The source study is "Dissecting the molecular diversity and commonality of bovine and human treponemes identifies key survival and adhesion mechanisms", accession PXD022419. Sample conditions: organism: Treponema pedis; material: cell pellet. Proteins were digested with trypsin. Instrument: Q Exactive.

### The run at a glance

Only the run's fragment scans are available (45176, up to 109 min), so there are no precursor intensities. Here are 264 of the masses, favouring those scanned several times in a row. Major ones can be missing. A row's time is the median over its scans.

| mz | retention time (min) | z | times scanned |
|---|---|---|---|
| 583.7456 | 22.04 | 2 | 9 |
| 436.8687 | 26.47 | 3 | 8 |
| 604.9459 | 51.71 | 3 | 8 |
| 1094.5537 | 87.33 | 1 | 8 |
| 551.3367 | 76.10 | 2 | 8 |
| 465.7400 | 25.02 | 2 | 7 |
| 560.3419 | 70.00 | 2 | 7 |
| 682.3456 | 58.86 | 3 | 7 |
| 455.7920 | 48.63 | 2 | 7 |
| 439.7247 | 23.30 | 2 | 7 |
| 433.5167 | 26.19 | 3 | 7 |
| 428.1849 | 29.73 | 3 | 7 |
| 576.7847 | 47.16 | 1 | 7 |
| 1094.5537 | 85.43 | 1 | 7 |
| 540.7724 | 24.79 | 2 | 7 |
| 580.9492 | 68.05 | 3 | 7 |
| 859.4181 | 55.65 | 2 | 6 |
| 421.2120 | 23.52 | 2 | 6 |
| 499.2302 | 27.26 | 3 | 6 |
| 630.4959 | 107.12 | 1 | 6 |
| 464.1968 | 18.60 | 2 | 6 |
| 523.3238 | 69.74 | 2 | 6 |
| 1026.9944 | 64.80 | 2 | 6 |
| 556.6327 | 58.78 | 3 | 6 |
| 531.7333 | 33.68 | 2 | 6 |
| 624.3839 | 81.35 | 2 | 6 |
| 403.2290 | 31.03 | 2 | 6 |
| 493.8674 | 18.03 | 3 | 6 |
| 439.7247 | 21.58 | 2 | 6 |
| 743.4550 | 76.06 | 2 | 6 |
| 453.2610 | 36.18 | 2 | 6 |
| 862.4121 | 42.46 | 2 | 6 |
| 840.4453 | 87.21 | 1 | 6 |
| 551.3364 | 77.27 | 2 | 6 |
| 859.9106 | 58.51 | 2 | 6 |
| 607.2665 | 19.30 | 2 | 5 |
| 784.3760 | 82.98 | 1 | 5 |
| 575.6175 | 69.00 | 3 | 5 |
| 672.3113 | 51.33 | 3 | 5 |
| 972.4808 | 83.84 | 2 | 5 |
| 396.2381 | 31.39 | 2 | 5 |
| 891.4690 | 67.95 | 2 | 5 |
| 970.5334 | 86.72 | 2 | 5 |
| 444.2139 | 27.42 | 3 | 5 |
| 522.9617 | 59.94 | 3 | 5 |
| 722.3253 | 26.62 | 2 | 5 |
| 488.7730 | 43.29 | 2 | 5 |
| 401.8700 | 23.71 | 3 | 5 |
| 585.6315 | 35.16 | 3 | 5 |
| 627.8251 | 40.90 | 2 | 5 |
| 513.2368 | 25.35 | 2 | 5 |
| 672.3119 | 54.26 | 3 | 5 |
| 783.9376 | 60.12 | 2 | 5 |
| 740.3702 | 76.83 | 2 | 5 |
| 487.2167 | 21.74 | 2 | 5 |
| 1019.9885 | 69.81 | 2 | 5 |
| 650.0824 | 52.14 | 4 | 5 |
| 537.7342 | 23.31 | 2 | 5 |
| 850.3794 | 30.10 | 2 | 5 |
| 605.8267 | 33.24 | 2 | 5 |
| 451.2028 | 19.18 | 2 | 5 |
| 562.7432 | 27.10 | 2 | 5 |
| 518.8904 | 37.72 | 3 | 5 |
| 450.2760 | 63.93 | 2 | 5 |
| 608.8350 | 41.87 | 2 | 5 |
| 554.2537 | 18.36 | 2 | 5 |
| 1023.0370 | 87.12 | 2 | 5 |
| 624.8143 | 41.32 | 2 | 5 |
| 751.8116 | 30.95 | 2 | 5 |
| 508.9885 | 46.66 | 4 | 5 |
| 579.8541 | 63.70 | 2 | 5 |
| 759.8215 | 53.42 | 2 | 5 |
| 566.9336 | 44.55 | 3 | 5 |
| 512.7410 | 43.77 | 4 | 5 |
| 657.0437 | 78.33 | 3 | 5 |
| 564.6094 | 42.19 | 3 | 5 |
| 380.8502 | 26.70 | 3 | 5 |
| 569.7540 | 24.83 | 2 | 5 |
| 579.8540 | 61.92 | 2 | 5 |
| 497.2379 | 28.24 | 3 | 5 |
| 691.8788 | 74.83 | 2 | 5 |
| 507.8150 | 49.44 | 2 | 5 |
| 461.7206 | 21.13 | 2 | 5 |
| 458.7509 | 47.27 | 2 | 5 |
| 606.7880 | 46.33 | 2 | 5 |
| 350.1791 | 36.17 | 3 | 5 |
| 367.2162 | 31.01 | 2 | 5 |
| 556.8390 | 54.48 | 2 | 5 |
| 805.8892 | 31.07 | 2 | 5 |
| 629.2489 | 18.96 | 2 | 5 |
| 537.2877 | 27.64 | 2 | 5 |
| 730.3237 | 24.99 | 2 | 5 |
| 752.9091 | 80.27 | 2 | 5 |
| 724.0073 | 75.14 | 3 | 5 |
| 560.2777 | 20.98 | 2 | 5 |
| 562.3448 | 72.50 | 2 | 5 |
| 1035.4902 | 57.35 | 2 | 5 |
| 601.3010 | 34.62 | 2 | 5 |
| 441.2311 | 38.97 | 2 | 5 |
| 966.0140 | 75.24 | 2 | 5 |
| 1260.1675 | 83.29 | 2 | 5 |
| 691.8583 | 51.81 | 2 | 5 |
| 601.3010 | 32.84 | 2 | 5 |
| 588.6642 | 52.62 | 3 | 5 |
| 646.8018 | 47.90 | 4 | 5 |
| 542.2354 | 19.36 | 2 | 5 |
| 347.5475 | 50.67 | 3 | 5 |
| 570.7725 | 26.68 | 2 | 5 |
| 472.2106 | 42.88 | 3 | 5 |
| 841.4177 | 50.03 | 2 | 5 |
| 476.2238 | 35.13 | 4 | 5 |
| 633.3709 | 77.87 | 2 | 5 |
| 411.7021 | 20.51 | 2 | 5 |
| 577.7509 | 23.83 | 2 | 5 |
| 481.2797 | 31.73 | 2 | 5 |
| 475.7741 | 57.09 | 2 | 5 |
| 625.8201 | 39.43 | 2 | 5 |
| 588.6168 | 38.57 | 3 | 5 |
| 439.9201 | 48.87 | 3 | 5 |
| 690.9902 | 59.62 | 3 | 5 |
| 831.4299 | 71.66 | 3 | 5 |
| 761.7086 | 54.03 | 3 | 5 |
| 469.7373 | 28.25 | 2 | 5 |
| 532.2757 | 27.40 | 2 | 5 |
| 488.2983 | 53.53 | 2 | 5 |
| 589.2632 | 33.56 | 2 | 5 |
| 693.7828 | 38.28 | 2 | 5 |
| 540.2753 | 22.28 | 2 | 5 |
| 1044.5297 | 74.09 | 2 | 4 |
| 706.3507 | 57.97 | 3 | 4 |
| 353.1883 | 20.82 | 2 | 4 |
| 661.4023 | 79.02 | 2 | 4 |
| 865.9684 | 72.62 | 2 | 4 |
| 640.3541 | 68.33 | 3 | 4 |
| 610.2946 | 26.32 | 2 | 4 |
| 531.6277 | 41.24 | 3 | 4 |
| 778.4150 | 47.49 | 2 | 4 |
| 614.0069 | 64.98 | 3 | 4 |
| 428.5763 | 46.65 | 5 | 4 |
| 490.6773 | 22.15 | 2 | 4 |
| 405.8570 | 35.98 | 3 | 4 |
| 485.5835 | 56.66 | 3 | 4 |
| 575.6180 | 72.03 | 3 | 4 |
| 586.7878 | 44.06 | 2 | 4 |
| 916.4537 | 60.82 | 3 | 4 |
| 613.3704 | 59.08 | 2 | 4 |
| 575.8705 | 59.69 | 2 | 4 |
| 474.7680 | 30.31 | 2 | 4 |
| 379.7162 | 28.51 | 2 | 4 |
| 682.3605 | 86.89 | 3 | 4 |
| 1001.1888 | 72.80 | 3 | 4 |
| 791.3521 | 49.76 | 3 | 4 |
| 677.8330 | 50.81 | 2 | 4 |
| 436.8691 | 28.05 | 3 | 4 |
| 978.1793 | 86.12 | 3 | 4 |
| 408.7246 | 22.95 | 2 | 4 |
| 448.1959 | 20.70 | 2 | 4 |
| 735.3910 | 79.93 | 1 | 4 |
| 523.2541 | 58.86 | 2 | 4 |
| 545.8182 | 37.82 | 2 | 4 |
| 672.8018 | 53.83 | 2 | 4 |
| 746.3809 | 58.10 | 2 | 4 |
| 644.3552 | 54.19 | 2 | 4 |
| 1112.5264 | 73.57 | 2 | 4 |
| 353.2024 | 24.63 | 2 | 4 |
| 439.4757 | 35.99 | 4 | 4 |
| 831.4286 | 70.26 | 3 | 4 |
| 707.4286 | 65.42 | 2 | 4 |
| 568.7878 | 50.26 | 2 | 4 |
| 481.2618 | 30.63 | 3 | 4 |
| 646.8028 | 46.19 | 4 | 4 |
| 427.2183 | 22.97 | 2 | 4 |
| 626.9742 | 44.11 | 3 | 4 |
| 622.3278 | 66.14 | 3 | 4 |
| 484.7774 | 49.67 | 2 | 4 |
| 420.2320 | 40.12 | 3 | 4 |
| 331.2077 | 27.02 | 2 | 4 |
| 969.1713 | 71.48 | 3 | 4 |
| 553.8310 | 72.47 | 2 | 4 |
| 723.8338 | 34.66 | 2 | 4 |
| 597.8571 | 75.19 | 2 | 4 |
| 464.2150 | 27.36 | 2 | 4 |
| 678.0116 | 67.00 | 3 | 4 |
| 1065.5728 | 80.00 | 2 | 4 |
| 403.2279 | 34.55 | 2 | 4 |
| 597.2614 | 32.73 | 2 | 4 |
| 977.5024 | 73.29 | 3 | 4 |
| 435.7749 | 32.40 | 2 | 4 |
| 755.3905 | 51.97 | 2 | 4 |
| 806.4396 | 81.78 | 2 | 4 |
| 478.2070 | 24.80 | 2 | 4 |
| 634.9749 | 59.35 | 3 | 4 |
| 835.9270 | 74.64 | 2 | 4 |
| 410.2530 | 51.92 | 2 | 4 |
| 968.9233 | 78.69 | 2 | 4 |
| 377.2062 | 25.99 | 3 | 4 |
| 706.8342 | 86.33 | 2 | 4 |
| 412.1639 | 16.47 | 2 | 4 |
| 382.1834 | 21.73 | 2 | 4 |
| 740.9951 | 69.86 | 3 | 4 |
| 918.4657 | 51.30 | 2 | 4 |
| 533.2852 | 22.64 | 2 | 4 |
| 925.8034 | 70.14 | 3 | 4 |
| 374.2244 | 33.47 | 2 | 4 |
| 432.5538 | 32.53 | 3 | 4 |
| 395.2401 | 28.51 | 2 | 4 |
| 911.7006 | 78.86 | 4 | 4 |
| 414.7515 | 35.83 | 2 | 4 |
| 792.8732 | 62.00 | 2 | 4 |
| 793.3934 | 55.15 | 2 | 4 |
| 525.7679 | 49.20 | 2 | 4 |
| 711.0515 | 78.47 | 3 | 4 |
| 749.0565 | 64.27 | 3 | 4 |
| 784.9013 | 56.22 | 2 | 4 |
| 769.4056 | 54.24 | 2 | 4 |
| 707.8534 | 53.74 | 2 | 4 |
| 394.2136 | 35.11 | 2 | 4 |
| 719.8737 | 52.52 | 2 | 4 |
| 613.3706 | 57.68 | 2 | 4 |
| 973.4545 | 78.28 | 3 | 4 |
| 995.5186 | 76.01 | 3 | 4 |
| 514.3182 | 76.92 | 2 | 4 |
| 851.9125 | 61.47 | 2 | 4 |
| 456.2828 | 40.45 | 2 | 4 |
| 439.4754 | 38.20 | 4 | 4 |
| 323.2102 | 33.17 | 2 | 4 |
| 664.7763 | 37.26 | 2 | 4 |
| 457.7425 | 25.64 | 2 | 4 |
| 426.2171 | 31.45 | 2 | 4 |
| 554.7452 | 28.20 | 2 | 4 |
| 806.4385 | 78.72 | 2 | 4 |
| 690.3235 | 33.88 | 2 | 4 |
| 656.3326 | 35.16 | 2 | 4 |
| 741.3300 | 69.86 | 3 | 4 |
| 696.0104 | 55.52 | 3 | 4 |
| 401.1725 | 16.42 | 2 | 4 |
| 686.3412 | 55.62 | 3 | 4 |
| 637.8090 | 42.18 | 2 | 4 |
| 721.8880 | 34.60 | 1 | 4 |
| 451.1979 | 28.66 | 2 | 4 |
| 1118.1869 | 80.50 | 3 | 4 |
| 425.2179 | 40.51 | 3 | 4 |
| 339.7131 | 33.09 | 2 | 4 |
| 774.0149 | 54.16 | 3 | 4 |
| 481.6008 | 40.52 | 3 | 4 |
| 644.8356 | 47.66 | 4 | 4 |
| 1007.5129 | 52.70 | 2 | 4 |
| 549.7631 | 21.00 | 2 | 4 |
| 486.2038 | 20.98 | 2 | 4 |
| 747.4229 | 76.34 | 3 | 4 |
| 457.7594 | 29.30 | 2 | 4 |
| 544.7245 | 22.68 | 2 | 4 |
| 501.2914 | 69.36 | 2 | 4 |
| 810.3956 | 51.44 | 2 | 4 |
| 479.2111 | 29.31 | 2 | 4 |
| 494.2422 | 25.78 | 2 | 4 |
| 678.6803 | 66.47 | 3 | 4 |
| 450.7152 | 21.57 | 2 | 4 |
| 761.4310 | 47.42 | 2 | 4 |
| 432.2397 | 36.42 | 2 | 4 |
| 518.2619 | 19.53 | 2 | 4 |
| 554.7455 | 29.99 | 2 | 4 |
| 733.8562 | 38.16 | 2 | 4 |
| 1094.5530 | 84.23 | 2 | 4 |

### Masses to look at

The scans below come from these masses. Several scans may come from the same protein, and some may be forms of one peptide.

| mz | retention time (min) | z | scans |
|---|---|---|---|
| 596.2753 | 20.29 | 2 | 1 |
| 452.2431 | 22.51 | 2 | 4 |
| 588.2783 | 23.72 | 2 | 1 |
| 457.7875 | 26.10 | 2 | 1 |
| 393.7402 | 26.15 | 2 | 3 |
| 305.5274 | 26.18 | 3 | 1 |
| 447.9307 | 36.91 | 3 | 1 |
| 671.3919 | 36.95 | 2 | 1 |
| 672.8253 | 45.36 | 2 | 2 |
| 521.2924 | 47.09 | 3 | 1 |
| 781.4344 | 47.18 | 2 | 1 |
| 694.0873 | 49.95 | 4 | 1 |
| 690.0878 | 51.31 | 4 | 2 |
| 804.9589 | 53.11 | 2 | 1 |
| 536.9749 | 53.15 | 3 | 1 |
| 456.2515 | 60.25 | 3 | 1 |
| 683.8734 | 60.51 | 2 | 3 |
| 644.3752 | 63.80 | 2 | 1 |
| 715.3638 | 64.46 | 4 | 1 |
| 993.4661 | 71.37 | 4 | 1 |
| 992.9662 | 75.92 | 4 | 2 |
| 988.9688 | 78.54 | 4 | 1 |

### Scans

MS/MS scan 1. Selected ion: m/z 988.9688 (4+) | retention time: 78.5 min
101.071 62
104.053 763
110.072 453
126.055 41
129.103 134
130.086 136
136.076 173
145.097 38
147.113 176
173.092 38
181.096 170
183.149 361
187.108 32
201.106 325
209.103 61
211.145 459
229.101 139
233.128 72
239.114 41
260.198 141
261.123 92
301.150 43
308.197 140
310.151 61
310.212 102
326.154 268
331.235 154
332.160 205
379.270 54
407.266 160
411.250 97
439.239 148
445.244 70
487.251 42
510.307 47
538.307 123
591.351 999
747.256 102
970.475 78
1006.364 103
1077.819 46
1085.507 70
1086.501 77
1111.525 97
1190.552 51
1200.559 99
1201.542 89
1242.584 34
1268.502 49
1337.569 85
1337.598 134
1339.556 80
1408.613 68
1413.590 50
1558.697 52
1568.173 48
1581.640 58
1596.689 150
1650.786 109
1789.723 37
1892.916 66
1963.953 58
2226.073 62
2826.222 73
Putative IDs: {"MPPLVTAQTGMDVMTHAIEAYVSTAHDDYTDPYALK": 0.90}
Fragment annotation: 101.071: immonium Q | 104.053: immonium M | 110.072: immonium H | 129.103: y1-H2O | 130.086: y1-NH3 | 136.076: immonium Y | 145.097: internal TA-CO | 147.113: y1 | 173.092: internal TA | 183.149: internal PL-CO | 187.108: internal VS | 201.106: a2 | 209.103: internal HA | 211.145: internal PL | 229.101: b2 | 233.128: internal PY-CO | 239.114: internal TH | 260.198: y2 | 261.123: internal PY | 301.150: internal TAQ | 308.197: internal PPL | 310.151: internal THA | 310.212: internal PLV | 326.154: b3 | 331.235: y3 | 332.160: internal PYA | 407.266: internal PPLV | 439.239: b4 | 445.244: internal PYAL | 510.307: a5 | 538.307: b5 | 591.351: y5 | 970.475: y8 | 1085.507: y9 | 1086.501: y19 2+ | 1190.552: y21 2+ | 1200.559: y10 | 1242.584: b12 | 1337.598: y11 | 1408.613: y12 | 1596.689: y14

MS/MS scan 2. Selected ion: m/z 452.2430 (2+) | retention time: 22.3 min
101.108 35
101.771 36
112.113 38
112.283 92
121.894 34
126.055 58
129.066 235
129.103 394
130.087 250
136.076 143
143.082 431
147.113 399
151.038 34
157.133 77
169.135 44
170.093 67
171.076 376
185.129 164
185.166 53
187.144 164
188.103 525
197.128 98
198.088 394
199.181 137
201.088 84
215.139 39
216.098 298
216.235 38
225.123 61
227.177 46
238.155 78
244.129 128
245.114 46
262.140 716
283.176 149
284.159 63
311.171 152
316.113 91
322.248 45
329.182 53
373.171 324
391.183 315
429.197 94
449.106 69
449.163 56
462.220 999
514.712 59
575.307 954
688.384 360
Putative IDs: {"NTIIAEDK": 0.99}
Fragment annotation: 101.108: immonium K | 129.103: y1-H2O | 130.087: y1-NH3 | 147.113: y1 | 157.133: internal IA-CO | 185.129: internal IA | 187.144: internal TI-CO | 188.103: a2 | 197.128: internal TI-H2O | 198.088: b2-H2O | 199.181: internal II-CO | 201.088: internal AE | 215.139: internal TI | 216.098: b2 | 227.177: internal II | 244.129: y2-H2O | 245.114: y2-NH3 | 262.140: y2 | 311.171: b3-H2O | 316.113: internal AED | 329.182: b3 | 373.171: y3-H2O | 391.183: y3 | 429.197: internal IAED | 462.220: y4 | 575.307: y5 | 688.384: y6

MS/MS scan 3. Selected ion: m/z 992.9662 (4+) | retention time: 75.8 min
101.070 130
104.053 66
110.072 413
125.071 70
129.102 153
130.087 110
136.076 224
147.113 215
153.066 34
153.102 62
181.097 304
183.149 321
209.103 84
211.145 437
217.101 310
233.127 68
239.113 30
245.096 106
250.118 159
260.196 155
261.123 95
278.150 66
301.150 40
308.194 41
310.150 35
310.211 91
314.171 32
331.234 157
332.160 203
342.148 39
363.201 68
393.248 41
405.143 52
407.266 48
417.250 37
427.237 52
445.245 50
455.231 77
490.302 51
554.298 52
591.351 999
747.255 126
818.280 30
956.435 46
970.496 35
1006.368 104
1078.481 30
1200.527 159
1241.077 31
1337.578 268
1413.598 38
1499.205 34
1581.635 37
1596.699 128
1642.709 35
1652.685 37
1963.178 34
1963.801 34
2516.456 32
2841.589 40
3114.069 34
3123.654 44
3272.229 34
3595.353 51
Compared with scan 1, this peptide measures about 15.99 Da heavier. Shared peaks include that scan's y1, y2, y3, y5, y8 and y14. Shifted by that mass: scan 1's b2 to 245.096, b3 to 342.148, b4 to 455.231, b5 to 554.298.
Putative IDs: {"M(+15.99)PPLVTAQTGMDVMTHAIEAYVSTAHDDYTDPYALK": 0.90}
Fragment annotation: 101.070: immonium Q | 104.053: immonium M | 110.072: immonium H | 129.102: y1-H2O | 130.087: y1-NH3 | 136.076: immonium Y | 147.113: y1 | 181.097: b2-CH4SO | 183.149: internal PL-CO | 209.103: internal HA | 211.145: internal PL | 217.101: a2 | 233.127: internal PY-CO | 239.113: internal TH | 245.096: b2 | 260.196: y2 | 261.123: internal PY | 278.150: b3-CH4SO | 301.150: internal TAQ | 308.194: internal PPL | 310.150: internal THA | 310.211: internal PLV | 314.171: internal AIE | 331.234: y3 | 332.160: internal PYA | 342.148: b3 | 405.143: internal TGMD | 407.266: internal PPLV | 427.237: a4 | 445.245: internal PYAL | 455.231: b4 | 490.302: b5-CH4SO | 554.298: b5 | 591.351: y5 | 956.435: y17-H2O 2+ | 970.496: y8 | 1200.527: y10 | 1241.077: y22 2+ | 1596.699: y14

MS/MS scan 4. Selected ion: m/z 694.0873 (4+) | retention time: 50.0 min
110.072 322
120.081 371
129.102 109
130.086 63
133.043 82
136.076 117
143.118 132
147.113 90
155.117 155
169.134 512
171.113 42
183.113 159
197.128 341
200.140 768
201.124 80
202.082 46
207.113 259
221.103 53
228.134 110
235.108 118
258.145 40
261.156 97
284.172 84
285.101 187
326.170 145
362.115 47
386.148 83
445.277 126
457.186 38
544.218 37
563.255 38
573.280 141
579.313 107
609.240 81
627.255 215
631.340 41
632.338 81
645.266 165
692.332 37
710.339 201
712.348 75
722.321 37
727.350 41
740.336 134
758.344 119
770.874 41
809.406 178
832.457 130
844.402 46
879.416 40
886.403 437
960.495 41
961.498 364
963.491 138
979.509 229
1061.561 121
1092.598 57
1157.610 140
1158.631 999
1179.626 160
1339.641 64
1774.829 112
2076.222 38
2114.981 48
Putative IDs: {"M(+15.99)HTASTIAGISFSNC(+57.02)SLGIVHSMAHK": 0.99}
Fragment annotation: 110.072: immonium H | 120.081: immonium F | 129.102: y1-H2O | 130.086: y1-NH3 | 133.043: immonium C(cam) | 143.118: internal GI-CO | 147.113: y1 | 171.113: internal GI | 183.113: internal IS-H2O | 201.124: internal IS | 202.082: internal SN | 207.113: internal SF-CO | 221.103: b2-CH4SO | 235.108: internal SF | 258.145: internal GIS | 284.172: y2 | 285.101: b2 | 386.148: b3 | 457.186: b4 | 544.218: b5 | 573.280: y5 | 627.255: b6-H2O | 645.266: b6 | 692.332: y6-H2O | 710.339: y6 | 727.350: y13 2+ | 740.336: b7-H2O | 758.344: b7 | 770.874: y14 2+ | 809.406: y7 | 844.402: y15 2+ | 879.416: y16-NH3 2+ | 886.403: b9 | 961.498: y9-H2O | 979.509: y9 | 1092.598: y10 | 1179.626: y11 | 1339.641: y12 | 1774.829: y16

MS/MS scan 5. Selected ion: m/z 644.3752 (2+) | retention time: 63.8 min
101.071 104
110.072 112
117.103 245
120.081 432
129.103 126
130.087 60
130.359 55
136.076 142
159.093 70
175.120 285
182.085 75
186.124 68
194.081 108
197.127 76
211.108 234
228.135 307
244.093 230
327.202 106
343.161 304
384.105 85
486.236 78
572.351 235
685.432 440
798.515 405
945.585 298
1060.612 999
Putative IDs: {"VQDFLLNVLAR": 0.99}
Fragment annotation: 101.071: immonium Q | 120.081: immonium F | 175.120: y1 | 211.108: b2-NH3 | 228.135: b2 | 244.093: internal QD | 327.202: internal LNV | 343.161: b3 | 572.351: y5 | 685.432: y6 | 798.515: y7 | 945.585: y8 | 1060.612: y9

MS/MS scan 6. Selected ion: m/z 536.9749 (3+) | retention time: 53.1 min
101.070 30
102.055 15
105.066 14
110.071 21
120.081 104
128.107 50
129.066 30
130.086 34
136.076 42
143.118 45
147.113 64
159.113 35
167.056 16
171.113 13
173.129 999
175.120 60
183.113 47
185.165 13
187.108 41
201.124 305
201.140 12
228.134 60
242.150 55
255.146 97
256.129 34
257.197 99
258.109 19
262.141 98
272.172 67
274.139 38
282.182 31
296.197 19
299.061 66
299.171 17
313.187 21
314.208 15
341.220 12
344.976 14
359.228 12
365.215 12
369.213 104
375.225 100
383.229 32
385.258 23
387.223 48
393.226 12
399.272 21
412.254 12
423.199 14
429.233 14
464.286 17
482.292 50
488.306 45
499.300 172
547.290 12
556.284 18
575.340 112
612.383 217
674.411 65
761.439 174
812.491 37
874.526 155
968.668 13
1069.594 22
Putative IDs: {"AGIAVQEGASIINLPR": 0.99}
Fragment annotation: 101.070: a2 | 102.055: immonium E | 129.066: b2 | 175.120: y1 | 242.150: b3 | 255.146: y2-NH3 | 272.172: y2 | 313.187: b4 | 385.258: y3 | 412.254: b5 | 499.300: y4 | 612.383: y5 | 812.491: y7 | 1069.594: y10
Probably mixed in: SILSVSLLDK [z=2] - 147.113: y1 | 201.124: b2 | 262.141: y2 | 314.208: b3 | 375.225: y3 | 488.306: y4 | 575.340: y5 | 674.411: y6 | 761.439: y7 | 874.526: y8

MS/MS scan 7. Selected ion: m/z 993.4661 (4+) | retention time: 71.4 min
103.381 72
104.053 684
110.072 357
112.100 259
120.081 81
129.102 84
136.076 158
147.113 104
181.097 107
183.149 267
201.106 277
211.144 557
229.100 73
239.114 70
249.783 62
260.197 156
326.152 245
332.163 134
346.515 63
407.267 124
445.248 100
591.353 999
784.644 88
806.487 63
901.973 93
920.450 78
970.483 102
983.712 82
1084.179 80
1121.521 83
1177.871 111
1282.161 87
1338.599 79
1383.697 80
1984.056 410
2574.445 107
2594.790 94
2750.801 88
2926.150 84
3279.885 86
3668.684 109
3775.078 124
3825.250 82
Putative IDs: {"MPPLVTAQTGMDVM(+15.99)THAIEAYVSTAHDDYTDPYALK via the M+2 peak": 0.25, "MPPLVTAQTGM(+15.99)DVMTHAIEAYVSTAHDDYTDPYALK via the M+2 peak": 0.25}
Fragment annotation, assuming the first: 104.053: immonium M | 110.072: immonium H | 129.102: y1-H2O | 136.076: immonium Y | 147.113: y1 | 183.149: internal PL-CO | 201.106: a2 | 211.144: internal PL | 229.100: b2 | 239.114: internal TH | 260.197: y2 | 326.152: b3 | 332.163: internal PYA | 407.267: internal PPLV | 591.353: y5 | 970.483: y8

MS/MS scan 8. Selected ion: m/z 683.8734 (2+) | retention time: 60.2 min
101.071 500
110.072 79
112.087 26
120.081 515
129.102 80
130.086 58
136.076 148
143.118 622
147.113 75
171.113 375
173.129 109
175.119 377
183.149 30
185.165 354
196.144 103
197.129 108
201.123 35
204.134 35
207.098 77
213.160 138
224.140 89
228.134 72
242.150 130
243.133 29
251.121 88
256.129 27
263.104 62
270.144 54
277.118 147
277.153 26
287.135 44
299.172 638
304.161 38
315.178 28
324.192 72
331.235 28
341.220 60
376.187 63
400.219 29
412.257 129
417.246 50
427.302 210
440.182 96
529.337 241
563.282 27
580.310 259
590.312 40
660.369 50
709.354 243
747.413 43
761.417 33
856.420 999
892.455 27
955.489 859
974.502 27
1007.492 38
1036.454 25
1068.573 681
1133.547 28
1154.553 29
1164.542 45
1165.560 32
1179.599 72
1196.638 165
Putative IDs: {"AVQLVFEYLER": 0.99}
Fragment annotation: 101.071: immonium Q | 112.087: immonium R-NH3 | 120.081: immonium F | 136.076: immonium Y | 143.118: a2 | 171.113: b2 | 175.119: y1 | 228.134: internal VQ | 242.150: internal QL | 243.133: internal LE | 277.118: internal FE | 277.153: internal YL | 287.135: y2-NH3 | 299.172: b3 | 304.161: y2 | 341.220: internal VQL | 376.187: internal VFE | 400.219: y3-NH3 | 412.257: b4 | 417.246: y3 | 440.182: internal FEY | 563.282: y4-NH3 | 580.310: y4 | 590.312: y9-NH3 2+ | 709.354: y5 | 856.420: y6 | 955.489: y7 | 1068.573: y8 | 1179.599: y9-NH3 | 1196.638: y9
Probably mixed in: VIFDMTMPTALK [z=2] - 147.113: y1 | 213.160: b2 | 331.235: y3 | 529.337: y5 | 1007.492: y9 | 1154.553: y10

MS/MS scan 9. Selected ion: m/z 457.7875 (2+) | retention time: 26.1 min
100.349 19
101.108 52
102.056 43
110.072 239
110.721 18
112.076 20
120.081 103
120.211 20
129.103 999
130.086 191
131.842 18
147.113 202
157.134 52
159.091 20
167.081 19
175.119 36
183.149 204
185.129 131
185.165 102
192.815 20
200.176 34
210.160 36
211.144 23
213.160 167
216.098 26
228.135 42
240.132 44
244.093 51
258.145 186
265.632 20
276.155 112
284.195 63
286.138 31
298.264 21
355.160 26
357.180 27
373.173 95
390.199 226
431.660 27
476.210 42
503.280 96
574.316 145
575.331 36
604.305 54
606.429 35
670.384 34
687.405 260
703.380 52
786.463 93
Putative IDs: {"KVLALNEK": 0.99}
Fragment annotation: 101.108: a1 | 102.056: immonium E | 129.103: y1-H2O | 130.086: y1-NH3 | 147.113: y1 | 200.176: a2 | 210.160: b2-H2O | 211.144: b2-NH3 | 258.145: y2-H2O | 276.155: y2 | 284.195: internal VLA | 357.180: internal LNE | 373.173: y3-NH3 | 390.199: y3 | 503.280: y4 | 574.316: y5 | 670.384: y6-NH3 | 687.405: y6 | 786.463: y7

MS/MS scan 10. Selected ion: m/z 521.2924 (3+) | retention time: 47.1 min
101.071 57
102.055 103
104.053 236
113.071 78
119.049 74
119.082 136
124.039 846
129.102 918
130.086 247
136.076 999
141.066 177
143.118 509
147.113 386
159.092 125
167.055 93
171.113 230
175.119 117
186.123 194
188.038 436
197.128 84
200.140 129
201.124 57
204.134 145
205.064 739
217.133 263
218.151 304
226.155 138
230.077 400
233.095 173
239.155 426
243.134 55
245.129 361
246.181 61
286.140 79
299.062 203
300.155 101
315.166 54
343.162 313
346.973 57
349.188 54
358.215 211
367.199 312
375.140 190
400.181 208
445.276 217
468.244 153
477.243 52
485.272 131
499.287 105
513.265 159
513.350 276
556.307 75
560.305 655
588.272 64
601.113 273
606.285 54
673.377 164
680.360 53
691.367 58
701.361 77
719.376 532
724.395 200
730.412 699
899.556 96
Putative IDs: {"YGKLEGALGIDNIAK": 0.99}
Fragment annotation: 102.055: immonium E | 129.102: y1-H2O | 130.086: y1-NH3 | 136.076: immonium Y | 147.113: y1 | 200.140: y2-H2O | 201.124: y2-NH3 | 218.151: y2 | 286.140: internal GID | 300.155: internal LEG | 343.162: internal IDN | 349.188: b3 | 400.181: internal GIDN | 445.276: y4 | 560.305: y5 | 701.361: b7-H2O | 719.376: b7 | 730.412: y7

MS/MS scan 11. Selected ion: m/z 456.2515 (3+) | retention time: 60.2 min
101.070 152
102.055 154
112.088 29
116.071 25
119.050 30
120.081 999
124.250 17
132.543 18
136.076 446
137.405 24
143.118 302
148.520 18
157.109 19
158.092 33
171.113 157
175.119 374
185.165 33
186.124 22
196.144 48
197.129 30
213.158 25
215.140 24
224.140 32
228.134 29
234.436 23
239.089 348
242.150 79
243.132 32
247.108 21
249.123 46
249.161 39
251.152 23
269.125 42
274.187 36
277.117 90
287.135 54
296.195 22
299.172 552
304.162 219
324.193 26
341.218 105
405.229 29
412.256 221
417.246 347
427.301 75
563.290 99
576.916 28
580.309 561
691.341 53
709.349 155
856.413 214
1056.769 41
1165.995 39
Same neutral mass as scan 8, in a different charge state and at about the same time. Shared peaks include that scan's b3, b4, y1, y2, y3, y4, y5 and y6.
Putative IDs: {"AVQLVFEYLER": 0.99}
Fragment annotation: 101.070: immonium Q | 102.055: immonium E | 112.088: immonium R-NH3 | 120.081: immonium F | 136.076: immonium Y | 143.118: a2 | 157.109: y1-H2O | 158.092: y1-NH3 | 171.113: b2 | 175.119: y1 | 185.165: internal LV-CO | 213.158: internal LV | 215.140: internal LE-CO | 228.134: internal VQ | 242.150: internal QL | 243.132: internal LE | 249.123: internal FE-CO | 277.117: internal FE | 287.135: y2-NH3 | 299.172: b3 | 304.162: y2 | 341.218: internal VQL | 412.256: b4 | 417.246: y3 | 580.309: y4 | 691.341: y5-H2O | 709.349: y5 | 856.413: y6

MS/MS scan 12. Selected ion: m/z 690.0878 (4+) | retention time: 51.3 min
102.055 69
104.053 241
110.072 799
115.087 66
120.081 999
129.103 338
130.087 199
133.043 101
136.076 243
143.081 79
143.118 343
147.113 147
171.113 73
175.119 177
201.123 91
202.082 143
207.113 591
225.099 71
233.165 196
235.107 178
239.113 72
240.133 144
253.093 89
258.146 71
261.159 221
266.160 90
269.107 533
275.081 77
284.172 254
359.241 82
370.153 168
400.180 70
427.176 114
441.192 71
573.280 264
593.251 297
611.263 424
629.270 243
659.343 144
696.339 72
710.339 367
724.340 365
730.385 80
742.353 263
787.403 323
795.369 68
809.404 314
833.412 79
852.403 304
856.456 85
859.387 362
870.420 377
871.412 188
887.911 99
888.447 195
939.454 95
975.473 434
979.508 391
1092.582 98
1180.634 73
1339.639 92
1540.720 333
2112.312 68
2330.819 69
Against scan 4, the neutral mass is about 16.00 Da lighter. The peaks in common include that scan's y1, y2, y5, y6, y7, y9, y10 and y12. Moved by the same mass: scan 4's b2 to 269.107, b3 to 370.153, b4 to 441.192, b6 to 629.270, b7 to 742.353.
Putative IDs: {"MHTASTIAGISFSNC(+57.02)SLGIVHSMAHK": 0.99}
Fragment annotation: 104.053: immonium M | 110.072: immonium H | 120.081: immonium F | 129.103: y1-H2O | 130.087: y1-NH3 | 133.043: immonium C(cam) | 143.118: internal GI-CO | 147.113: y1 | 171.113: internal GI | 201.123: internal IS | 202.082: internal SN | 207.113: internal SF-CO | 225.099: internal HS | 235.107: internal SF | 239.113: internal HT | 240.133: internal GIS-H2O | 258.146: internal GIS | 266.160: y2-H2O | 269.107: b2 | 275.081: internal NC(+57.02) | 284.172: y2 | 370.153: b3 | 427.176: internal HSMA | 441.192: b4 | 573.280: y5 | 611.263: b6-H2O | 629.270: b6 | 710.339: y6 | 724.340: b7-H2O | 742.353: b7 | 795.369: b8-H2O | 809.404: y7 | 852.403: b9-H2O | 870.420: b9 | 887.911: y16 2+ | 979.508: y9 | 1092.582: y10 | 1339.639: y12 | 1540.720: y14
Probably mixed in: AAEQVTFNMVSTGAANDLAR [z=3] - 143.081: b2 | 175.119: y1 | 359.241: y3 | 400.180: b4 | 659.343: y6 | 730.385: y7 | 787.403: y8 | 888.447: y9

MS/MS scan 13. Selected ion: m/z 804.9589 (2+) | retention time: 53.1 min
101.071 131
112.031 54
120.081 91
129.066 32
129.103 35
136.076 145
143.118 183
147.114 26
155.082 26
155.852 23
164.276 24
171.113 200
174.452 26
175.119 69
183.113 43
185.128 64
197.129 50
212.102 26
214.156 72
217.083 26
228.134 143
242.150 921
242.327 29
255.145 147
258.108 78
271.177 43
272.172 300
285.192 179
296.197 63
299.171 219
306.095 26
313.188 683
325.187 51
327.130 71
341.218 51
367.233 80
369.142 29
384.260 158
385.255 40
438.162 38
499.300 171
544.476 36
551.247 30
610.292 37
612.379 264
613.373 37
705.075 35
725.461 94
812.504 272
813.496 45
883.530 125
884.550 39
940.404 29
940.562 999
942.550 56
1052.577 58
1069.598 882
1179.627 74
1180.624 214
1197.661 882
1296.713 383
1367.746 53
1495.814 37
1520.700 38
The same neutral mass as scan 6, in a different charge state and at about the same time. Recurring here: that scan's b4, y1, y2, y3, y4, y5, y7 and y10.
Putative IDs: {"AGIAVQEGASIINLPR": 0.99}
Fragment annotation: 101.071: a2 | 129.066: b2 | 143.118: internal GI-CO | 171.113: internal GI | 175.119: y1 | 185.128: internal IA | 214.156: a3 | 228.134: internal VQ | 242.150: b3 | 255.145: y2-NH3 | 258.108: internal QE | 272.172: y2 | 285.192: a4 | 299.171: internal AVQ | 313.188: b4 | 325.187: internal NLP | 341.218: internal IIN | 385.255: y3 | 499.300: y4 | 612.379: y5 | 725.461: y6 | 812.504: y7 | 883.530: y8 | 940.562: y9 | 1052.577: y10-NH3 | 1069.598: y10 | 1179.627: y11-H2O | 1180.624: y11-NH3 | 1197.661: y11 | 1296.713: y12 | 1367.746: y13

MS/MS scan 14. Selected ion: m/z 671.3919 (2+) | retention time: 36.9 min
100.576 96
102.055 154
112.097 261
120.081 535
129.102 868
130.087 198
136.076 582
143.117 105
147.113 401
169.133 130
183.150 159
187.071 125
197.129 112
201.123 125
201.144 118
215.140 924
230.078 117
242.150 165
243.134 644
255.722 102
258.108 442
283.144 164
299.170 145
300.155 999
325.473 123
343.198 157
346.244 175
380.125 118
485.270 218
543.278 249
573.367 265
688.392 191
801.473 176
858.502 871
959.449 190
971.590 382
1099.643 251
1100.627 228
Putative IDs: {"LEGALGIDNIAKK": 0.99}
Fragment annotation: 102.055: immonium E | 129.102: y1-H2O | 130.087: y1-NH3 | 147.113: y1 | 187.071: internal EG | 215.140: a2 | 230.078: internal DN | 242.150: internal GAL | 243.134: b2 | 258.108: internal EGA | 299.170: internal NIA | 300.155: b3 | 346.244: y3 | 573.367: y5 | 688.392: y6 | 801.473: y7 | 858.502: y8 | 971.590: y9 | 1099.643: y11

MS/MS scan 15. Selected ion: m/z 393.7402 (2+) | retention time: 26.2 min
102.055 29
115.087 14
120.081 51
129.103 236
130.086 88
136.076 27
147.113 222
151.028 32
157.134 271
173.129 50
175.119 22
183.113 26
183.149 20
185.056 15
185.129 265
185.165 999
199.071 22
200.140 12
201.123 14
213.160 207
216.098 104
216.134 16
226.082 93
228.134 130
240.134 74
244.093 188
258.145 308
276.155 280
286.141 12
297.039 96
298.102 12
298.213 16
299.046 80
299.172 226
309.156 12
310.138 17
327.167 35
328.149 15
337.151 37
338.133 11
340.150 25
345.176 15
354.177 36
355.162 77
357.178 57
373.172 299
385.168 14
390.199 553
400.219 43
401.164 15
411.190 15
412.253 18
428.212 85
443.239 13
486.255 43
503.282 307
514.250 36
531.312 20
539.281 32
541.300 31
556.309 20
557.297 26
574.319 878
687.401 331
Against scan 9, this peptide measures about 128.09 Da lighter. The peaks in common include that scan's y1, y2, y3, y4, y5 and y6.
Putative IDs: {"VLALNEK": 0.99}
Fragment annotation: 102.055: immonium E | 129.103: y1-H2O | 130.086: y1-NH3 | 147.113: y1 | 157.134: internal LA-CO | 185.129: internal LA | 185.165: a2 | 200.140: internal LN-CO | 213.160: b2 | 216.098: internal NE-CO | 226.082: internal NE-H2O | 228.134: internal LN | 244.093: internal NE | 258.145: y2-H2O | 276.155: y2 | 298.213: internal LAL | 299.172: internal ALN | 357.178: internal LNE | 373.172: y3-NH3 | 390.199: y3 | 412.253: internal LALN | 428.212: internal ALNE | 486.255: y4-NH3 | 503.282: y4 | 556.309: y5-H2O | 557.297: y5-NH3 | 574.319: y5 | 687.401: y6

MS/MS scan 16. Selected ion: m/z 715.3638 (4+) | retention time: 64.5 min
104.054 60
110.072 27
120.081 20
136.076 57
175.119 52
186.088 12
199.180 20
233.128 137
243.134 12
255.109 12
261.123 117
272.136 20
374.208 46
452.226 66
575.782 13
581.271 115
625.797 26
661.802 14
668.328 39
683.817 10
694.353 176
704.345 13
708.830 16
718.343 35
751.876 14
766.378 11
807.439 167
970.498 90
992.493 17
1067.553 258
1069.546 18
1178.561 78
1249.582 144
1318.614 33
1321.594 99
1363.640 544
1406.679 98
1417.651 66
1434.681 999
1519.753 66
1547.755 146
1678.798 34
Putative IDs: {"IGGEFHLTHGEANAIMLPYIIEYNR": 0.99}
Fragment annotation: 104.054: immonium M | 110.072: immonium H | 120.081: immonium F | 136.076: immonium Y | 175.119: y1 | 186.088: internal AN | 233.128: internal PY-CO | 243.134: internal IE | 261.123: internal PY | 272.136: y2-NH3 | 374.208: internal LPY | 452.226: y3 | 581.271: y4 | 694.353: y5 | 708.830: b14-H2O 2+ | 807.439: y6 | 970.498: y7 | 992.493: b9 | 1067.553: y8 | 1178.561: b11 | 1249.582: b12 | 1363.640: b13 | 1406.679: a14 | 1417.651: b14-NH3 | 1434.681: b14 | 1547.755: b15 | 1678.798: b16

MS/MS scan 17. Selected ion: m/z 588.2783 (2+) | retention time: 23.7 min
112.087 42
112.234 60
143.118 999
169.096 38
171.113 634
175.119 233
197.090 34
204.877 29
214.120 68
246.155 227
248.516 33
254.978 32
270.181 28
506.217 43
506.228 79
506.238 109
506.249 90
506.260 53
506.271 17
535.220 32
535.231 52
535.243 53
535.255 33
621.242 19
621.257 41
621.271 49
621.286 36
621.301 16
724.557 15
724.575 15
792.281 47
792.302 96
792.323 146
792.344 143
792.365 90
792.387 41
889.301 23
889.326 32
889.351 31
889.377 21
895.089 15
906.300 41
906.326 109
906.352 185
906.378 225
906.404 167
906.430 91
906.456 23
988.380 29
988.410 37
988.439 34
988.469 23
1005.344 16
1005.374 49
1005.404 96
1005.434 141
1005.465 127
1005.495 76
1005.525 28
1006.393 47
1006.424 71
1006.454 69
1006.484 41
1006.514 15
Putative IDs: {"AVVNGNDMEAR": 0.99}
Fragment annotation: 112.087: immonium R-NH3 | 143.118: a2 | 171.113: b2 | 175.119: y1 | 214.120: internal VN | 246.155: y2 | 270.181: b3 | 506.238: y4 | 621.271: y5 | 792.323: y7 | 889.351: y8-NH3 | 906.378: y8 | 988.410: y9-NH3 | 1005.434: y9

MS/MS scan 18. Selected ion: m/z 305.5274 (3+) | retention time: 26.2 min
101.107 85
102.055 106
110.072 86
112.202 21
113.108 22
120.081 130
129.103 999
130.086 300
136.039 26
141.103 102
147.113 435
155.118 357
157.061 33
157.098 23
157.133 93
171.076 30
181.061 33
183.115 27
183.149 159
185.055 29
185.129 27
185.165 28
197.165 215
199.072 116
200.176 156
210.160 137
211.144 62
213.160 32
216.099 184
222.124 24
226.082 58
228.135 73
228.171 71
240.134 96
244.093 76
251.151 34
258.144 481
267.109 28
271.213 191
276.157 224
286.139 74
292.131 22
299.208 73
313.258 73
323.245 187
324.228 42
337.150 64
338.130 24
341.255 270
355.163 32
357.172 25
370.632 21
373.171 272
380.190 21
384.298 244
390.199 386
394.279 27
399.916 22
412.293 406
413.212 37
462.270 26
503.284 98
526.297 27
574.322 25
Same neutral mass as scan 9, in a different charge state and at about the same time. The peaks in common include scan 9's y1, y2, y3, y4 and y5.
Putative IDs: {"KVLALNEK": 0.99}
Fragment annotation: 101.107: a1 | 102.055: immonium E | 129.103: y1-H2O | 130.086: y1-NH3 | 147.113: y1 | 157.133: internal LA-CO | 185.129: internal LA | 185.165: internal VL-CO | 200.176: a2 | 210.160: b2-H2O | 211.144: b2-NH3 | 213.160: internal VL | 216.099: internal NE-CO | 226.082: internal NE-H2O | 228.135: internal LN | 228.171: b2 | 244.093: internal NE | 258.144: y2-H2O | 276.157: y2 | 313.258: a3 | 323.245: b3-H2O | 324.228: b3-NH3 | 341.255: b3 | 373.171: y3-NH3 | 384.298: a4 | 390.199: y3 | 394.279: b4-H2O | 412.293: b4 | 503.284: y4 | 574.322: y5

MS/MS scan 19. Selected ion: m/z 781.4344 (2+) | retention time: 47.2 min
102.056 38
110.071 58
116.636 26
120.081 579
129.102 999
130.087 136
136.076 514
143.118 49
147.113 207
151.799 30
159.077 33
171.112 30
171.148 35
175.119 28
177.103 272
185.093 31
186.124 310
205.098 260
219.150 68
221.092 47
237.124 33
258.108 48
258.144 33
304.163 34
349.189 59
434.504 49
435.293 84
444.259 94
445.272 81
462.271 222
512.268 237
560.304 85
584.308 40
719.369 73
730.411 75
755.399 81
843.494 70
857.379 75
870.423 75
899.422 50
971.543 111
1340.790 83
The same neutral mass as scan 10, at another charge and at about the same time. Shared peaks include that scan's b3, b7, y1, y5 and y7.
Putative IDs: {"YGKLEGALGIDNIAK": 0.99}
Fragment annotation: 102.056: immonium E | 129.102: y1-H2O | 130.087: y1-NH3 | 136.076: immonium Y | 147.113: y1 | 221.092: b2 | 258.108: internal EGA | 349.189: b3 | 444.259: b4-H2O | 462.271: b4 | 560.304: y5 | 719.369: b7 | 730.411: y7 | 843.494: y8 | 971.543: y10

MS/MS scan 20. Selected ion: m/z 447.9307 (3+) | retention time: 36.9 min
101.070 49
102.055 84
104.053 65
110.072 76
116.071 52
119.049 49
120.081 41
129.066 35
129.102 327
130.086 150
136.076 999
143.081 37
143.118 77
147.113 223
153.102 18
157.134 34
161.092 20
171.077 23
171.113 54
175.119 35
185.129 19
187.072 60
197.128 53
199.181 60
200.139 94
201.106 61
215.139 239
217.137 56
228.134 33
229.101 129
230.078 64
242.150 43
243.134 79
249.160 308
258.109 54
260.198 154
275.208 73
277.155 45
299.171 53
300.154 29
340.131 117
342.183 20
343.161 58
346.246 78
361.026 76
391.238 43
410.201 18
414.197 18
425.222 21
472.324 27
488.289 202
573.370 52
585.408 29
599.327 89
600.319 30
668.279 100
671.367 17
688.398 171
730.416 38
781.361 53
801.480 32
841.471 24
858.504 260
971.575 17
The same neutral mass as scan 14, at another charge and at about the same time. The peaks in common include that scan's b3, y1, y3, y5, y6, y7, y8 and y9.
Putative IDs: {"LEGALGIDNIAKK": 0.99}
Fragment annotation: 102.055: immonium E | 129.102: y1-H2O | 130.086: y1-NH3 | 147.113: y1 | 215.139: a2 | 242.150: internal GAL | 243.134: b2 | 258.109: internal EGA | 275.208: y2 | 299.171: internal NIA | 300.154: b3 | 343.161: internal IDN | 346.246: y3 | 414.197: internal DNIA | 573.370: y5 | 671.367: y6-NH3 | 688.398: y6 | 801.480: y7 | 841.471: y8-NH3 | 858.504: y8 | 971.575: y9

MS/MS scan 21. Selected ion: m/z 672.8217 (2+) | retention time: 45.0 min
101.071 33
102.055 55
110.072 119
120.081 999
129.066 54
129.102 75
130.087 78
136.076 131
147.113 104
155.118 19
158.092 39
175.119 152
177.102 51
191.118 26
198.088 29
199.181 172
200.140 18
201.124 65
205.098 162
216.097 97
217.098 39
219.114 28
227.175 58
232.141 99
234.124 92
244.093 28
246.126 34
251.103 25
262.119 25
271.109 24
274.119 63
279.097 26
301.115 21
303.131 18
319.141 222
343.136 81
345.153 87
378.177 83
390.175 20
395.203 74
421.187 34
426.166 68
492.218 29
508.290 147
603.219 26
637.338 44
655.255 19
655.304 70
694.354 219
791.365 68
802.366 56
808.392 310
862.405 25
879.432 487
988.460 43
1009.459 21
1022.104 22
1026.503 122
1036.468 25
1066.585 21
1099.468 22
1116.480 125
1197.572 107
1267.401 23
Putative IDs: {"FGNFANGELYGR": 0.99}
Fragment annotation: 102.055: immonium E | 120.081: immonium F | 136.076: immonium Y | 158.092: y1-NH3 | 175.119: y1 | 177.102: a2 | 191.118: internal FA-CO | 205.098: b2 | 219.114: internal FA | 232.141: y2 | 234.124: internal NF-CO | 262.119: internal NF | 301.115: internal NGE | 319.141: b3 | 378.177: y3-NH3 | 390.175: internal GNFA | 395.203: y3 | 508.290: y4 | 637.338: y5 | 694.354: y6 | 791.365: y7-NH3 | 808.392: y7 | 862.405: y8-NH3 | 879.432: y8 | 1026.503: y9 | 1197.572: y11

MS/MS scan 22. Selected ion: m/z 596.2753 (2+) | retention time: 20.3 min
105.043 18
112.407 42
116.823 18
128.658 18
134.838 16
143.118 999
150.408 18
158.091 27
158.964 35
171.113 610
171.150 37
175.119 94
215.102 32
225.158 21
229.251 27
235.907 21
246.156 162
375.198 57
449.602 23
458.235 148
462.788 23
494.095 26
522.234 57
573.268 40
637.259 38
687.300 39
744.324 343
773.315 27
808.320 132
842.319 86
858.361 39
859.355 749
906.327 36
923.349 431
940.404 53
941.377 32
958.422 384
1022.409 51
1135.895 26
Compared with scan 17, the neutral mass is about 15.99 Da heavier. Shared peaks include that scan's b2, y1 and y2. Moved by the same mass: scan 17's y4 to 522.234, y5 to 637.259, y7 to 808.320.
Putative IDs: {"AVVNGNDM(+15.99)EAR": 0.99}
Fragment annotation: 143.118: a2 | 158.091: y1-NH3 | 171.113: b2 | 175.119: y1 | 246.156: y2 | 375.198: y3 | 458.235: y4-CH4SO | 522.234: y4 | 637.259: y5 | 744.324: y7-CH4SO | 808.320: y7

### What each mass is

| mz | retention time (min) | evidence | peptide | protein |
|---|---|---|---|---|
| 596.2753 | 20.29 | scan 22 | AVVNGNDM(+15.99)EAR | Iron-containing alcohol dehydrogenase (S5ZJU8) |
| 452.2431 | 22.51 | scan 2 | NTIIAEDK | Iron-containing alcohol dehydrogenase (S5ZJU8) |
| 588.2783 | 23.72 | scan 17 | AVVNGNDMEAR | Iron-containing alcohol dehydrogenase (S5ZJU8) |
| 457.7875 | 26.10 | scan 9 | KVLALNEK | Iron-containing alcohol dehydrogenase (S5ZJU8) |
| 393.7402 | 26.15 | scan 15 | VLALNEK | Iron-containing alcohol dehydrogenase (S5ZJU8) |
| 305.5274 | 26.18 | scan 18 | KVLALNEK | Iron-containing alcohol dehydrogenase (S5ZJU8) |
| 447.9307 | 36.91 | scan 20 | LEGALGIDNIAKK | Iron-containing alcohol dehydrogenase (S5ZJU8) |
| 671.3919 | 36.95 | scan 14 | LEGALGIDNIAKK | Iron-containing alcohol dehydrogenase (S5ZJU8) |
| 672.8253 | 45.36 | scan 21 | FGNFANGELYGR | lgt |
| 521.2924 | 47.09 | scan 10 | YGKLEGALGIDNIAK | Iron-containing alcohol dehydrogenase (S5ZJU8) |
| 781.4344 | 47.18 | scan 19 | YGKLEGALGIDNIAK | Iron-containing alcohol dehydrogenase (S5ZJU8) |
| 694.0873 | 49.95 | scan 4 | M(+15.99)HTASTIAGISFSNC(+57.02)SLGIVHSMAHK | Iron-containing alcohol dehydrogenase (S5ZJU8) |
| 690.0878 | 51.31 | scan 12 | MHTASTIAGISFSNC(+57.02)SLGIVHSMAHK | Iron-containing alcohol dehydrogenase (S5ZJU8) |
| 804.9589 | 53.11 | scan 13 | AGIAVQEGASIINLPR | lgt |
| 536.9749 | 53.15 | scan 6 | AGIAVQEGASIINLPR | lgt |
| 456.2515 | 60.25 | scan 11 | AVQLVFEYLER | Iron-containing alcohol dehydrogenase (S5ZJU8) |
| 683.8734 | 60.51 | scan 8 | AVQLVFEYLER | Iron-containing alcohol dehydrogenase (S5ZJU8) |
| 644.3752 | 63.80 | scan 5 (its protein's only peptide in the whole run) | VQDFLLNVLAR | Uncharacterized protein (S5ZJX1) (rests on one peptide) |
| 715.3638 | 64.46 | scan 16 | IGGEFHLTHGEANAIMLPYIIEYNR | Iron-containing alcohol dehydrogenase (S5ZJU8) |
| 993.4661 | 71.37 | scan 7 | MPPLVTAQTGMDVM(+15.99)THAIEAYVSTAHDDYTDPYALK via the M+2 peak (only a guess) | Iron-containing alcohol dehydrogenase (S5ZJU8), if the peptide is right |
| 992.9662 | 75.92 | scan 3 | M(+15.99)PPLVTAQTGMDVMTHAIEAYVSTAHDDYTDPYALK | Iron-containing alcohol dehydrogenase (S5ZJU8) |
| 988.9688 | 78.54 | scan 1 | MPPLVTAQTGMDVMTHAIEAYVSTAHDDYTDPYALK | Iron-containing alcohol dehydrogenase (S5ZJU8) |

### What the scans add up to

- Scans 1, 2, 3, 4, 8, 9, 10, 11, 12, 14, 15, 16, 17, 18, 19, 20 and 22: 10 peptides of Iron-containing alcohol dehydrogenase (TPE_0336, S5ZJU8, Treponema pedis). These scans cover residues 182-239, 242-292, 298-320 and 332-339 of its 384 residues. Scan 7 may belong here too.
- Scans 6, 13 and 21: 2 peptides of Phosphatidylglycerol--prolipoprotein diacylglyceryl transferase (lgt, S6A7T4, Treponema pedis). These scans cover residues 163-174 and 207-222 of its 332 residues.